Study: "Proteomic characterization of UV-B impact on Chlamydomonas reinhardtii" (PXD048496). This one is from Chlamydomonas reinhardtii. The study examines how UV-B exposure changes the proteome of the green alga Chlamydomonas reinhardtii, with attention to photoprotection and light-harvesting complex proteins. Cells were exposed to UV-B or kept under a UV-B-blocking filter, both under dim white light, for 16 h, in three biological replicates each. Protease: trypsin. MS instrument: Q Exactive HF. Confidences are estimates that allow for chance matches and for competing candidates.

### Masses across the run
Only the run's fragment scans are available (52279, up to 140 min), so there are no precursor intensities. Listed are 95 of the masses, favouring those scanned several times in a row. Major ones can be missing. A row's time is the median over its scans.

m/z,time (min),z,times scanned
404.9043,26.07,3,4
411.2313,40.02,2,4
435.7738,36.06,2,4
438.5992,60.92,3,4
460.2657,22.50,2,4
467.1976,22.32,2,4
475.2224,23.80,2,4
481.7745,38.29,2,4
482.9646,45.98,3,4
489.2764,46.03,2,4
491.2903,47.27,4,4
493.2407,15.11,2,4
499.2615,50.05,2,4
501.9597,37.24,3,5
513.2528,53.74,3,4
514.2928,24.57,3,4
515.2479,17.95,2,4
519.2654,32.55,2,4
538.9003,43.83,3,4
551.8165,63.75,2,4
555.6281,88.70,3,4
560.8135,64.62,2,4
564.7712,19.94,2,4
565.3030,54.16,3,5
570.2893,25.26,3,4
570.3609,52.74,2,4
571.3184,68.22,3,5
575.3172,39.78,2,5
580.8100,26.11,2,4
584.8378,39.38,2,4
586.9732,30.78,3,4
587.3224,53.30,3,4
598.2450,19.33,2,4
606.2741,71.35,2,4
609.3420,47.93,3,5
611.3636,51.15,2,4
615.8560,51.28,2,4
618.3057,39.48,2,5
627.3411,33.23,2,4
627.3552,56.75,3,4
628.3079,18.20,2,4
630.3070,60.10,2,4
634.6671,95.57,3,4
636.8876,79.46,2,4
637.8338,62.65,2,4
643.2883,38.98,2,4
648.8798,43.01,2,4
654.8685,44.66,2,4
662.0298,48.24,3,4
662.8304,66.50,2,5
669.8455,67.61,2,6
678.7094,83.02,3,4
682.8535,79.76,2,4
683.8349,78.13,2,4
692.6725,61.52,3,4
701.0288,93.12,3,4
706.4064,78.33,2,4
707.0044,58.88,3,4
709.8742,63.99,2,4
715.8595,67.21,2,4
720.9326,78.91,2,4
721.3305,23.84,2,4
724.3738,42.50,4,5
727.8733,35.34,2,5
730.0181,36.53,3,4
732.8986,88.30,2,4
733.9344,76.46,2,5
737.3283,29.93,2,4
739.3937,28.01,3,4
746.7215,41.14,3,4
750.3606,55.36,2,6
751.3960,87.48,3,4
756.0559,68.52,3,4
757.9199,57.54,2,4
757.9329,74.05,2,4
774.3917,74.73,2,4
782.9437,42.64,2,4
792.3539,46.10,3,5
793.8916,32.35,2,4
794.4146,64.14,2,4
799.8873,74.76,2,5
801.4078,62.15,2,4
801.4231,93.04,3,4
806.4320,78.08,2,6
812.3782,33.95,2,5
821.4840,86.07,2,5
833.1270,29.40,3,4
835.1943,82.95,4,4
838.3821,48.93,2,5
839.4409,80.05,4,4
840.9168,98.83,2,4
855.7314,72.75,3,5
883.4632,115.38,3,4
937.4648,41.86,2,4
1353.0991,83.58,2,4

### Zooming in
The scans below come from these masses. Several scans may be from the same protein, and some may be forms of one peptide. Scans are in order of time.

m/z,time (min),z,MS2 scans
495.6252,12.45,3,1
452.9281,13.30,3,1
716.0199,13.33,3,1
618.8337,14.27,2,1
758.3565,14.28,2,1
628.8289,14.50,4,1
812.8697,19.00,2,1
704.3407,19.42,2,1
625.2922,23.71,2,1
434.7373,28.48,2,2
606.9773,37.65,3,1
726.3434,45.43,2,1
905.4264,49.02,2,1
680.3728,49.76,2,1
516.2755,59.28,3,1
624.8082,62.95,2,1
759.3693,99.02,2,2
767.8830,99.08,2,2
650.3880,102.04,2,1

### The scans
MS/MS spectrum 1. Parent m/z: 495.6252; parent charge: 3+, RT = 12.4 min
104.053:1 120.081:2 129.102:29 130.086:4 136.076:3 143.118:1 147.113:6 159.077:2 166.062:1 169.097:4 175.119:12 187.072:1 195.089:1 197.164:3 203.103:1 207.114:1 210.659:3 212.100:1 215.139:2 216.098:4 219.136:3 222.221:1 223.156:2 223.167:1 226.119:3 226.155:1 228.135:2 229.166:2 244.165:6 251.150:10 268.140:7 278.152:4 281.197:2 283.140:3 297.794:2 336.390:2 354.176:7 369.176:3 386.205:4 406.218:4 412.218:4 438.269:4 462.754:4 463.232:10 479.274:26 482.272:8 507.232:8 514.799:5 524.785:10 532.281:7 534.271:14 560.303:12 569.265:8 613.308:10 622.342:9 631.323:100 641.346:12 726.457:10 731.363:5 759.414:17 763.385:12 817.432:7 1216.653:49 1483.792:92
Likeliest peptide: KITNIGVKPAGGAMK
Est. probability: 0.99
Competing matches: -
Protein: Pherophorin-C1 protein (Q3HTK6)
Identified fragments: 104.053 -> imm M, 129.102 -> y1-H2O, 130.086 -> y1-NH3, 147.113 -> y1, 226.119 -> internal PAG, 278.152 -> y2, 283.140 -> internal PAGG, 354.176 -> internal PAGGA, 386.205 -> internal TNIG, 463.232 -> y5, 514.799 -> y11++, 534.271 -> y6, 622.342 -> y13++, 631.323 -> y7, 726.457 -> b7, 759.414 -> y8

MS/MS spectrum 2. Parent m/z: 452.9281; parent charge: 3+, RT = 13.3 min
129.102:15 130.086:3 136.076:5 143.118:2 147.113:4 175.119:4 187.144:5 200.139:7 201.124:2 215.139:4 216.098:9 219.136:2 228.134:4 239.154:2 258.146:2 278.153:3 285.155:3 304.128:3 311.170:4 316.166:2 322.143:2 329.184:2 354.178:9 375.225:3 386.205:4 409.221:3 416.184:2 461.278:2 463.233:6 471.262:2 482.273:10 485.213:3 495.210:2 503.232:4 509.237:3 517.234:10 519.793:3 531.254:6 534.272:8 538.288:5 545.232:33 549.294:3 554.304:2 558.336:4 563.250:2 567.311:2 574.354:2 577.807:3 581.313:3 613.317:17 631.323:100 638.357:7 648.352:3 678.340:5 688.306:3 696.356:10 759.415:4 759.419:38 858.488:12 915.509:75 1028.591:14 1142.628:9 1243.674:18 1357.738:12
Relative to scan 1, the neutral mass is about 128.09 Da lighter. Shared peaks include scan 1's y1, y2, y5, y6, y7 and y8.
Likeliest peptide: ITNIGVKPAGGAMK
Est. probability: 0.99
Competing matches: -
Protein: Pherophorin-C1 protein (Q3HTK6)
Identified fragments: 129.102 -> y1-H2O, 130.086 -> y1-NH3, 147.113 -> y1, 187.144 -> a2, 200.139 -> internal NI-CO, 215.139 -> b2, 216.098 -> internal TN, 228.134 -> internal NI, 278.153 -> y2, 285.155 -> internal NIG, 311.170 -> b3-H2O, 316.166 -> y7++, 329.184 -> b3, 354.178 -> internal PAGGA, 386.205 -> internal TNIG, 463.233 -> y5, 534.272 -> y6, 631.323 -> y7, 759.419 -> y8, 858.488 -> y9, 915.509 -> y10, 1028.591 -> y11, 1142.628 -> y12, 1243.674 -> y13
Probably mixed in: GRDSEIGTYVEK, 3+, precursor 451.89. Ions: 375.225 -> y3, 538.288 -> y4, 545.232 -> b5, 696.356 -> y6

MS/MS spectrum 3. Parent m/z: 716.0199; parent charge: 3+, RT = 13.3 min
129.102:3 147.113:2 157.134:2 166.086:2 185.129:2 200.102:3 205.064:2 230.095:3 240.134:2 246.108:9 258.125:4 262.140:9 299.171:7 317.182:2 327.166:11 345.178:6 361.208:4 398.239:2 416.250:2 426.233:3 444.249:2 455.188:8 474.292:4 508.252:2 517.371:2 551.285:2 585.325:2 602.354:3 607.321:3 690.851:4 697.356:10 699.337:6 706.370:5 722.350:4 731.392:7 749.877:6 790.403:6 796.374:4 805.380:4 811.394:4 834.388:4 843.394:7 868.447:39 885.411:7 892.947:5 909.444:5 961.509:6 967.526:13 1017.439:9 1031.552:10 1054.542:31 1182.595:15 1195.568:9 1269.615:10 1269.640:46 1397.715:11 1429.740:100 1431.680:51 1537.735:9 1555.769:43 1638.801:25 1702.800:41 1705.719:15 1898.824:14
Likeliest peptide: SGTVVM[Oxidation]GTQSQSVHEQLVDK
Est. probability: 0.99
Competing matches: -
Protein: Eukaryotic translation initiation factor 3 subunit E (CHLRE_12g498100v5, A8JGK5)
Identified fragments: 129.102 -> y1-H2O, 147.113 -> y1, 205.064 -> internal M[Oxidation]G, 246.108 -> b3, 262.140 -> y2, 317.182 -> a4, 327.166 -> b4-H2O, 345.178 -> b4, 361.208 -> y3, 416.250 -> a5, 426.233 -> b5-H2O, 444.249 -> b5, 474.292 -> y4, 508.252 -> internal HEQL, 585.325 -> y5-NH3, 602.354 -> y5, 731.392 -> y6, 749.877 -> y13++, 843.394 -> y15-NH3++, 868.447 -> y7, 967.526 -> y8, 1054.542 -> y9, 1182.595 -> y10, 1269.640 -> y11, 1397.715 -> y12, 1555.769 -> y14, 1638.801 -> y15-CH4SO, 1702.800 -> y15

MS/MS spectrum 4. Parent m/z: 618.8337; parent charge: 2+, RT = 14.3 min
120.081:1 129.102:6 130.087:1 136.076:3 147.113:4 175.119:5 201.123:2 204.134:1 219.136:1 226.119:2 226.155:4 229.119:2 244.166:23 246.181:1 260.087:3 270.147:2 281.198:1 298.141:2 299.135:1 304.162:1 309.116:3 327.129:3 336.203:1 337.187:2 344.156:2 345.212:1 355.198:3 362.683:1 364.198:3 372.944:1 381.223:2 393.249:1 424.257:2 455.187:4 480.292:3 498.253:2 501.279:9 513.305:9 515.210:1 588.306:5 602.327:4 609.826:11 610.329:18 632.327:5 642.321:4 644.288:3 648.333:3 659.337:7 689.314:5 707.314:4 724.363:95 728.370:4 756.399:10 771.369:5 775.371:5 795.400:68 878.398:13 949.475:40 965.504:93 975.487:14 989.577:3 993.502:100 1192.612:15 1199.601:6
Likeliest peptide: [Formyl]-RPVVEDAPTPK
Est. probability: 0.60
Competing matches: something else 0.40
Protein: YdbS-like PH domain-containing protein (CHLRE_08g358540v5, A0A2K3DG80), if the peptide is right
Identified fragments: 129.102 -> y1-H2O, 130.087 -> y1-NH3, 147.113 -> y1, 201.123 -> internal VE-CO, 226.155 -> y2-H2O, 229.119 -> internal VE, 244.166 -> y2, 270.147 -> internal APT, 345.212 -> y3, 362.683 -> b6++, 364.198 -> b3-NH3, 381.223 -> b3, 424.257 -> y4-H2O, 480.292 -> b4, 513.305 -> y5, 609.826 -> precursor-H2O++, 724.363 -> b6, 795.400 -> b7, 965.504 -> a9, 975.487 -> b9-H2O, 993.502 -> b9

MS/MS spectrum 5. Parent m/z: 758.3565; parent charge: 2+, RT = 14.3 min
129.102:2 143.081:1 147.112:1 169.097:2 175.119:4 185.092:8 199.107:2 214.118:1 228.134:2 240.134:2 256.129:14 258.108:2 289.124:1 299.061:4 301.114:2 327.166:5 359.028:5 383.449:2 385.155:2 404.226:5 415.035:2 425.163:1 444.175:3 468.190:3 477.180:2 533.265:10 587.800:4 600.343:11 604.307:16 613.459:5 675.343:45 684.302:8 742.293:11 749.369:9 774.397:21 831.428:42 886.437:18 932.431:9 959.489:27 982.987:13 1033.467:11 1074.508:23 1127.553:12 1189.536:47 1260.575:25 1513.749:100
Likeliest peptide: [Acetyl]-AAAADDQGVAAETQR
Est. probability: 0.80
Competing matches: something else 0.20
Protein: Plastid lipid-associated protein/fibrillin conserved domain-containing protein (CHLRE_02g143667v5, A0A2K3E4L0), if the peptide is right
Identified fragments: 143.081 -> internal AA, 175.119 -> y1, 185.092 -> b2, 214.118 -> internal AAA, 228.134 -> a3, 256.129 -> b3, 258.108 -> internal AAD, 301.114 -> internal DQG, 327.166 -> b4, 404.226 -> y3, 533.265 -> y4, 604.307 -> y5, 675.343 -> y6, 742.293 -> b8, 774.397 -> y7, 831.428 -> y8, 959.489 -> y9, 1074.508 -> y10, 1189.536 -> y11, 1260.575 -> y12

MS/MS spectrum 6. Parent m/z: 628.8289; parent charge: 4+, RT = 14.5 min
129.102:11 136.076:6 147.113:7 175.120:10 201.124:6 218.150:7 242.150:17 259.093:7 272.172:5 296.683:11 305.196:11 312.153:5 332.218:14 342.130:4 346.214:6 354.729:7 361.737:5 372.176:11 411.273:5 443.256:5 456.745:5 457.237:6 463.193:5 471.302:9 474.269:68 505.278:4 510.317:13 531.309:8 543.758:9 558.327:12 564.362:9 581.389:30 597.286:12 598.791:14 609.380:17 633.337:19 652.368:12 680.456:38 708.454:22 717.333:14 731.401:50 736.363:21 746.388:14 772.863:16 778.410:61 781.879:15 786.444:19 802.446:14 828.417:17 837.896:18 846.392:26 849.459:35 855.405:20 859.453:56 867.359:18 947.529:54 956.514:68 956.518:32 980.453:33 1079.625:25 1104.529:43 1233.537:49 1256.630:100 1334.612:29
Likeliest peptide: RKPQVVIEEVTEEDEQKEQAK
Est. probability: 0.99
Competing matches: -
Protein: FK506-binding protein (CHLRE_14g616100v5, A0A2K3CXM5)
Identified fragments: 129.102 -> y1-H2O, 147.113 -> y1, 201.124 -> y2-NH3, 218.150 -> y2, 296.683 -> b5-NH3++, 305.196 -> b5++, 346.214 -> y3, 354.729 -> b6++, 372.176 -> internal IEE, 411.273 -> b7++, 457.237 -> y4-H2O, 510.317 -> b4, 531.309 -> b9-H2O++, 543.758 -> y9-H2O++, 581.389 -> a5, 609.380 -> b5, 680.456 -> a6, 708.454 -> b6, 717.333 -> y12++, 731.401 -> y6, 772.863 -> y13-H2O++, 846.392 -> y14++, 1079.625 -> b9, 1104.529 -> y9, 1233.537 -> y10, 1334.612 -> y11

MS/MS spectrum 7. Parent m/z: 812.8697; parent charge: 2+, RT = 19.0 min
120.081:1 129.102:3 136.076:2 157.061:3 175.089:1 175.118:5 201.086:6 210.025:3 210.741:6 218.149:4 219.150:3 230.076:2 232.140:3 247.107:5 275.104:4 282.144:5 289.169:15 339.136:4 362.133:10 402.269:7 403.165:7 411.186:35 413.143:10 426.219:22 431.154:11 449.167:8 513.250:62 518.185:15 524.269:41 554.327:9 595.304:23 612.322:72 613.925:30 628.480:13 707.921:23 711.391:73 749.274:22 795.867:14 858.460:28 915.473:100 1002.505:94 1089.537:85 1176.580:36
Likeliest peptide: [Gln->pyro-Glu]-QYSSSSSGFVVSHGGR
Est. probability: 0.99
Competing matches: -
Protein: Fibronectin type III-like domain-containing protein (CHLRE_03g200655v5, A0A2K3DZN1)
Identified fragments: 120.081 -> imm F, 136.076 -> imm Y, 175.118 -> y1, 232.140 -> y2, 247.107 -> a2, 275.104 -> b2, 362.133 -> b3, 426.219 -> y4, 431.154 -> b4-H2O, 449.167 -> b4, 513.250 -> y5, 518.185 -> b5-H2O, 595.304 -> y6-NH3, 612.322 -> y6, 711.391 -> y7, 749.274 -> b8-H2O, 858.460 -> y8, 915.473 -> y9, 1002.505 -> y10, 1089.537 -> y11, 1176.580 -> y12

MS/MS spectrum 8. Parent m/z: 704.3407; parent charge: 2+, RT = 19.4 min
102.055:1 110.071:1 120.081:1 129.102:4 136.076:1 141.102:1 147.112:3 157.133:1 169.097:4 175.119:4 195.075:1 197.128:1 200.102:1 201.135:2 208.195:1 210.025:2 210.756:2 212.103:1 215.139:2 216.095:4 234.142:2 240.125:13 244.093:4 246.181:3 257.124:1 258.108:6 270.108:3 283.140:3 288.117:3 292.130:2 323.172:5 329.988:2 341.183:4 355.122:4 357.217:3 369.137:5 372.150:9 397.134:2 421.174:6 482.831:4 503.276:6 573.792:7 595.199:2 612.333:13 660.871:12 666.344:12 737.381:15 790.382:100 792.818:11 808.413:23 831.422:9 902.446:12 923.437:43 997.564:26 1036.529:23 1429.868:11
Likeliest peptide: NEQLDAAYQEVK
Est. probability: 0.99
Competing matches: -
Protein: YdbS-like PH domain-containing protein (CHLRE_08g358540v5, A0A2K3DG80)
Identified fragments: 102.055 -> imm E, 129.102 -> y1-H2O, 136.076 -> imm Y, 147.112 -> y1, 216.095 -> a2, 244.093 -> b2, 246.181 -> y2, 258.108 -> internal DAA, 355.122 -> b3-NH3, 357.217 -> y3-H2O, 372.150 -> b3, 503.276 -> y4, 573.792 -> y10-H2O++, 666.344 -> y5, 737.381 -> y6, 808.413 -> y7, 923.437 -> y8, 1036.529 -> y9

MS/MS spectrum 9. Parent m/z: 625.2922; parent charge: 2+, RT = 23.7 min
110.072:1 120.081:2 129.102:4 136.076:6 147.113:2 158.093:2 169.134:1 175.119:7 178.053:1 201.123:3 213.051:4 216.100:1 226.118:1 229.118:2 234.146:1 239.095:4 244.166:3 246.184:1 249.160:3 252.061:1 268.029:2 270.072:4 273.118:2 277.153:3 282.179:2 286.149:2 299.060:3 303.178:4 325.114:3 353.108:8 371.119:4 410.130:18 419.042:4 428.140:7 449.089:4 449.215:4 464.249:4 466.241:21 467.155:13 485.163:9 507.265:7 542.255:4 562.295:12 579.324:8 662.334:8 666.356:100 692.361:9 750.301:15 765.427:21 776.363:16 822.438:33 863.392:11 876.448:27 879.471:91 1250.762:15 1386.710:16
Likeliest peptide: DN[Ammonia-loss]GTGGVSIYGAR
Est. probability: 0.70
Competing matches: something else 0.30
Protein: Peptidyl-prolyl cis-trans isomerase (CHLRE_13g588100v5, A8HUU9), if the peptide is right
Identified fragments: 136.076 -> imm Y, 158.093 -> y1-NH3, 175.119 -> y1, 201.123 -> internal SI, 213.051 -> b2, 216.100 -> internal GTG, 249.160 -> internal IY-CO, 252.061 -> b3-H2O, 270.072 -> b3, 273.118 -> internal GTGG, 277.153 -> internal IY, 286.149 -> y3-NH3, 303.178 -> y3, 353.108 -> b4-H2O, 371.119 -> b4, 410.130 -> b5-H2O, 428.140 -> b5, 449.215 -> y4-NH3, 466.241 -> y4, 467.155 -> b6-H2O, 485.163 -> b6, 562.295 -> y5-NH3, 579.324 -> y5, 666.356 -> y6, 765.427 -> y7, 879.471 -> y9

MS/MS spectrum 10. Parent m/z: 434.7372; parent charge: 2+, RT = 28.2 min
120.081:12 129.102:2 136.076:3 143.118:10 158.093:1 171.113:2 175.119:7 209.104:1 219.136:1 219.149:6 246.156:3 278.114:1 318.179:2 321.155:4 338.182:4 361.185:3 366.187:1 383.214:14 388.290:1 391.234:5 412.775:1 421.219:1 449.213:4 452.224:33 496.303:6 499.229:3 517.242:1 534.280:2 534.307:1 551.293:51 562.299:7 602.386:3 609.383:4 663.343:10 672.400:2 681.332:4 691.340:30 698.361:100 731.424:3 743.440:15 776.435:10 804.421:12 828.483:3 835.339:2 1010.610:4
Likeliest peptide: GLFVNYR
Est. probability: 0.99
Competing matches: -
Protein: YdbS-like PH domain-containing protein (CHLRE_08g358540v5, A0A2K3DG80)
Identified fragments: 120.081 -> imm F, 136.076 -> imm Y, 143.118 -> a2, 158.093 -> y1-NH3, 171.113 -> b2, 175.119 -> y1, 278.114 -> internal NY, 318.179 -> b3, 321.155 -> y2-NH3, 338.182 -> y2, 361.185 -> internal FVN, 452.224 -> y3, 551.293 -> y4, 681.332 -> y5-NH3, 698.361 -> y5
Probably mixed in: YRELELIHAR, 3+, precursor 433.91. Ions: 246.156 -> y2, 383.214 -> y3, 449.213 -> b3, 562.299 -> b4, 609.383 -> y5, 691.340 -> b5, 804.421 -> b6

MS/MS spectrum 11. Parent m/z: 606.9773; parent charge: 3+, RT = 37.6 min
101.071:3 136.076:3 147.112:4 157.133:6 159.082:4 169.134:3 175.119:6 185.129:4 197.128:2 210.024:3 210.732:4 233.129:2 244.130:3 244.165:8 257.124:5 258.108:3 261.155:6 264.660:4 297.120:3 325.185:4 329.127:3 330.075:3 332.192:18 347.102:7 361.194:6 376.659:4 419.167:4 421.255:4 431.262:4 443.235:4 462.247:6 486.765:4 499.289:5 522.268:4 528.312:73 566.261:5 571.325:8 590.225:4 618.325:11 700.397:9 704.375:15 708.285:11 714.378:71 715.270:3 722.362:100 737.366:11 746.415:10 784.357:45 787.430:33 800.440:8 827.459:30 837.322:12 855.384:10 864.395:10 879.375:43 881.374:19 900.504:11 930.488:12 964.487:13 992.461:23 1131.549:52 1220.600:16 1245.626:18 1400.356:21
Likeliest peptide: GAQLTQEELLGEPVAGGK plus a sodium ion in place of a proton (+21.982 Da), site not determined
Est. probability: 0.90
Competing matches: -
Protein: YdbS-like PH domain-containing protein (CHLRE_08g358540v5, A0A2K3DG80)
Identified fragments: 101.071 -> a2, 147.112 -> y1, 244.130 -> y3-NH3, 257.124 -> b3, 261.155 -> y3, 264.660 -> y6++, 325.185 -> internal PVAG, 332.192 -> y4, 431.262 -> y5, 528.312 -> y6, 714.378 -> y8, 827.459 -> y9, 879.375 -> b8, 992.461 -> b9, 1220.600 -> y12

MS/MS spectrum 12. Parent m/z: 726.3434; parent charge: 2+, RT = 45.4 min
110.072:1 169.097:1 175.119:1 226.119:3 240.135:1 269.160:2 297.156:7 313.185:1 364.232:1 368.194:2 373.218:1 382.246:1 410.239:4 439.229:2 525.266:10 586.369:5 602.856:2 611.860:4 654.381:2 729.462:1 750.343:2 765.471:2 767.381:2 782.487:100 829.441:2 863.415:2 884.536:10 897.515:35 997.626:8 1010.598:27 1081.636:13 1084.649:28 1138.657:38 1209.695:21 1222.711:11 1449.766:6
Likeliest peptide: unidentified

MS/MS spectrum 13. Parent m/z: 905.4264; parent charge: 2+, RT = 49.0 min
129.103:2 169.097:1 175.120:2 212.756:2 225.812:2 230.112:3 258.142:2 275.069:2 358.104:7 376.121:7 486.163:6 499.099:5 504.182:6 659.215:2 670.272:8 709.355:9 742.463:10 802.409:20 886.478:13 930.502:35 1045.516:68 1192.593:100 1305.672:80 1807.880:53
Likeliest peptide: unassigned

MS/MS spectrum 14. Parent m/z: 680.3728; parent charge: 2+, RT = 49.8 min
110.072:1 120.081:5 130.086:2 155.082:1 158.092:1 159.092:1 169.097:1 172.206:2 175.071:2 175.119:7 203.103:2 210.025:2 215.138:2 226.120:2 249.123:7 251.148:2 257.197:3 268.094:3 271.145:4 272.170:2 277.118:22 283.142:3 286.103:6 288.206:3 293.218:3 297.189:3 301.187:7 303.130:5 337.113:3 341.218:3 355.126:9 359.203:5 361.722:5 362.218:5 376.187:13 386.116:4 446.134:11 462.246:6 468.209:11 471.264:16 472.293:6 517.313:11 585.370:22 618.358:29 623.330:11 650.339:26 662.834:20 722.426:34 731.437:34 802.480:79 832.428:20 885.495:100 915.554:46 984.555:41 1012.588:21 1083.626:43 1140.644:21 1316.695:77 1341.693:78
Likeliest peptide: FEVVYHLLSPR
Est. probability: 0.99
Competing matches: -
Protein: NADH:ubiquinone oxidoreductase 30kDa subunit domain-containing protein (CHLRE_07g327400v5, A8IHL3)
Identified fragments: 110.072 -> imm H, 120.081 -> imm F, 158.092 -> y1-NH3, 175.119 -> y1, 249.123 -> a2, 272.170 -> y2, 277.118 -> b2, 359.203 -> y3, 361.722 -> y6++, 376.187 -> b3, 472.293 -> y4, 585.370 -> y5, 722.426 -> y6, 885.495 -> y7, 984.555 -> y8, 1083.626 -> y9

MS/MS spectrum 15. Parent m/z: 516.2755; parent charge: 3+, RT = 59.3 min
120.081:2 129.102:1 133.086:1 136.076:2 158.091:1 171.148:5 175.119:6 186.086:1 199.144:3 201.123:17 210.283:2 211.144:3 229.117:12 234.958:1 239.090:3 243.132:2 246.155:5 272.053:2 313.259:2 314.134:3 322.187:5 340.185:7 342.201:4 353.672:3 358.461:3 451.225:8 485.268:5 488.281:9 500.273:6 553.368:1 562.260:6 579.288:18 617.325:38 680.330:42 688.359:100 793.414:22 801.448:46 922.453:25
Likeliest peptide: VVSEPLELTQEFR
Est. probability: 0.99
Competing matches: -
Protein: NADH:ubiquinone oxidoreductase 30kDa subunit domain-containing protein (CHLRE_07g327400v5, A8IHL3)
Identified fragments: 120.081 -> imm F, 158.091 -> y1-NH3, 171.148 -> a2, 175.119 -> y1, 199.144 -> b2, 314.134 -> internal SEP, 322.187 -> y2, 340.185 -> internal EPL, 451.225 -> y3, 562.260 -> y4-NH3, 579.288 -> y4, 680.330 -> y5, 793.414 -> y6, 922.453 -> y7
Probably mixed in: DLLAEIEAR, 2+, precursor 515.28. Ions: 229.117 -> b2, 246.155 -> y2, 342.201 -> b3, 488.281 -> y4, 617.325 -> y5, 688.359 -> y6, 801.448 -> y7

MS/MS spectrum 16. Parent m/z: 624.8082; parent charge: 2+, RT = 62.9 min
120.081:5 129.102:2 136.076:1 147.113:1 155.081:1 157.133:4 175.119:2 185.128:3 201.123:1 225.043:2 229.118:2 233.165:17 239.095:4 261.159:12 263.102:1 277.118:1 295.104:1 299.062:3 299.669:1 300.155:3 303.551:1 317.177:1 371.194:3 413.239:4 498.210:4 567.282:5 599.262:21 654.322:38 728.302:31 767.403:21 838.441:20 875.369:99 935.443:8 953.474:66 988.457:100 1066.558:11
Likeliest peptide: LFIFETYC[Carbamidomethyl]R
Est. probability: 0.99
Competing matches: -
Protein: Eukaryotic translation initiation factor 3 subunit E (CHLRE_12g498100v5, A8JGK5)
Identified fragments: 120.081 -> imm F, 136.076 -> imm Y, 175.119 -> y1, 233.165 -> a2, 261.159 -> b2, 277.118 -> internal FE, 498.210 -> y3, 599.262 -> y4, 728.302 -> y5, 875.369 -> y6, 988.457 -> y7

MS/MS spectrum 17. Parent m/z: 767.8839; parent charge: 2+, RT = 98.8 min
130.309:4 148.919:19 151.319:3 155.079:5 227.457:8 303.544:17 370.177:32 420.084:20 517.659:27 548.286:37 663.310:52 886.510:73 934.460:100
Likeliest peptide: C[Carbamidomethyl]LLDVTAVDFPER
Est. probability: 0.90
Competing matches: -
Protein: NADH:ubiquinone oxidoreductase 30kDa subunit domain-containing protein (CHLRE_07g327400v5, A8IHL3)
Identified fragments: 548.286 -> y4, 663.310 -> y5, 934.460 -> y8

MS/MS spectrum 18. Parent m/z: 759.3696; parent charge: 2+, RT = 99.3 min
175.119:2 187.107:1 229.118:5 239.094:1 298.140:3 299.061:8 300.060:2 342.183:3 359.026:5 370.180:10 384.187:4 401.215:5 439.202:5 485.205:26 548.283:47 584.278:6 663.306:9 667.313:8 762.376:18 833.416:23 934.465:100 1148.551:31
Compared with scan 17, this peptide measures about 17.03 Da lighter. Shared peaks include scan 17's y4, y5 and y8.
Likeliest peptide: C[Pyro-carbamidomethyl]LLDVTAVDFPER
Est. probability: 0.70
Competing matches: something else 0.30
Protein: NADH:ubiquinone oxidoreductase 30kDa subunit domain-containing protein (CHLRE_07g327400v5, A8IHL3), if the peptide is right
Identified fragments: 175.119 -> y1, 229.118 -> internal LD, 342.183 -> a3, 370.180 -> b3, 384.187 -> y3-NH3, 401.215 -> y3, 485.205 -> b4, 548.283 -> y4, 584.278 -> b5, 663.306 -> y5, 667.313 -> b6-H2O, 762.376 -> y6, 833.416 -> y7, 934.465 -> y8, 1148.551 -> y10

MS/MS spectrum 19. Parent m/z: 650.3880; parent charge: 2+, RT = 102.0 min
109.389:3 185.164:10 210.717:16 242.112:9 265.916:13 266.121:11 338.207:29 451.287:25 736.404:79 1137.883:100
Likeliest peptide: [Gln->pyro-Glu]-QLLLLYAQGVAK
Est. probability: 0.90
Competing matches: -
Protein: COP9 signalosome complex subunit 4 (CHLRE_11g478240v5, A0A2K3D8I1)
Identified fragments: 338.207 -> b3, 451.287 -> b4, 736.404 -> y7

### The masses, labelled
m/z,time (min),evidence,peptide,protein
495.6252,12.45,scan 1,KITNIGVKPAGGAMK,Pherophorin-C1 protein (Q3HTK6)
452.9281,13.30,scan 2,ITNIGVKPAGGAMK,Pherophorin-C1 protein (Q3HTK6)
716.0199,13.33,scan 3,SGTVVM[Oxidation]GTQSQSVHEQLVDK,Eukaryotic translation initiation factor 3 subunit E (A8JGK5)
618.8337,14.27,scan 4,[Formyl]-RPVVEDAPTPK (uncertain),"YdbS-like PH domain-containing protein (A0A2K3DG80), if the peptide is right"
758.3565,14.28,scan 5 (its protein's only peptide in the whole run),[Acetyl]-AAAADDQGVAAETQR (uncertain),"Plastid lipid-associated protein/fibrillin conserved domain-containing protein (A0A2K3E4L0), if the peptide is right (rests on one peptide)"
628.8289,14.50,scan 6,RKPQVVIEEVTEEDEQKEQAK,FK506-binding protein (A0A2K3CXM5)
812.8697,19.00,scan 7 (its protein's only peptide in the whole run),[Gln->pyro-Glu]-QYSSSSSGFVVSHGGR,Fibronectin type III-like domain-containing protein (A0A2K3DZN1) (rests on one peptide)
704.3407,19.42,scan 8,NEQLDAAYQEVK,YdbS-like PH domain-containing protein (A0A2K3DG80)
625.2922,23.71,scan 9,DN[Ammonia-loss]GTGGVSIYGAR (uncertain),"Peptidyl-prolyl cis-trans isomerase (A8HUU9), if the peptide is right"
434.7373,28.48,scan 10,GLFVNYR,YdbS-like PH domain-containing protein (A0A2K3DG80)
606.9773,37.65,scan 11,"GAQLTQEELLGEPVAGGK plus a sodium ion in place of a proton (+21.982 Da), site not determined",YdbS-like PH domain-containing protein (A0A2K3DG80)
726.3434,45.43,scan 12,unlabelled,-
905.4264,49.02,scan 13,unlabelled,-
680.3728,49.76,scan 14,FEVVYHLLSPR,NADH:ubiquinone oxidoreductase 30kDa subunit domain-containing protein (A8IHL3)
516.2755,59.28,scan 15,VVSEPLELTQEFR,NADH:ubiquinone oxidoreductase 30kDa subunit domain-containing protein (A8IHL3)
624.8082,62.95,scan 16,LFIFETYC[Carbamidomethyl]R,Eukaryotic translation initiation factor 3 subunit E (A8JGK5)
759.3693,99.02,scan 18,C[Pyro-carbamidomethyl]LLDVTAVDFPER (uncertain),"NADH:ubiquinone oxidoreductase 30kDa subunit domain-containing protein (A8IHL3), if the peptide is right"
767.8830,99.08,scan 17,C[Carbamidomethyl]LLDVTAVDFPER,NADH:ubiquinone oxidoreductase 30kDa subunit domain-containing protein (A8IHL3)
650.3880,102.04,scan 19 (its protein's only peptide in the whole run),[Gln->pyro-Glu]-QLLLLYAQGVAK,COP9 signalosome complex subunit 4 (A0A2K3D8I1) (rests on one peptide)

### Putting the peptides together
- Scans 1 and 2: 2 peptides of Pherophorin-C1 protein (Q3HTK6). These scans cover residues 652-666 of its 738 residues.
- Scans 3 and 16: 2 peptides of Eukaryotic translation initiation factor 3 subunit E (CHLRE_12g498100v5, A8JGK5). These scans cover residues 338-346 and 388-407 of its 428 residues.
- Scans 8, 10 and 11: 3 peptides of YdbS-like PH domain-containing protein (CHLRE_08g358540v5, A0A2K3DG80). These scans cover residues 132-138, 154-165 and 223-240 of its 247 residues. Scan 4 may belong here too.
- Scans 14, 15 and 17: 3 peptides of NADH:ubiquinone oxidoreductase 30kDa subunit domain-containing protein (CHLRE_07g327400v5, A8IHL3). These scans cover residues 148-160, 164-174 and 257-269 of its 282 residues. Scan 18 may belong here too.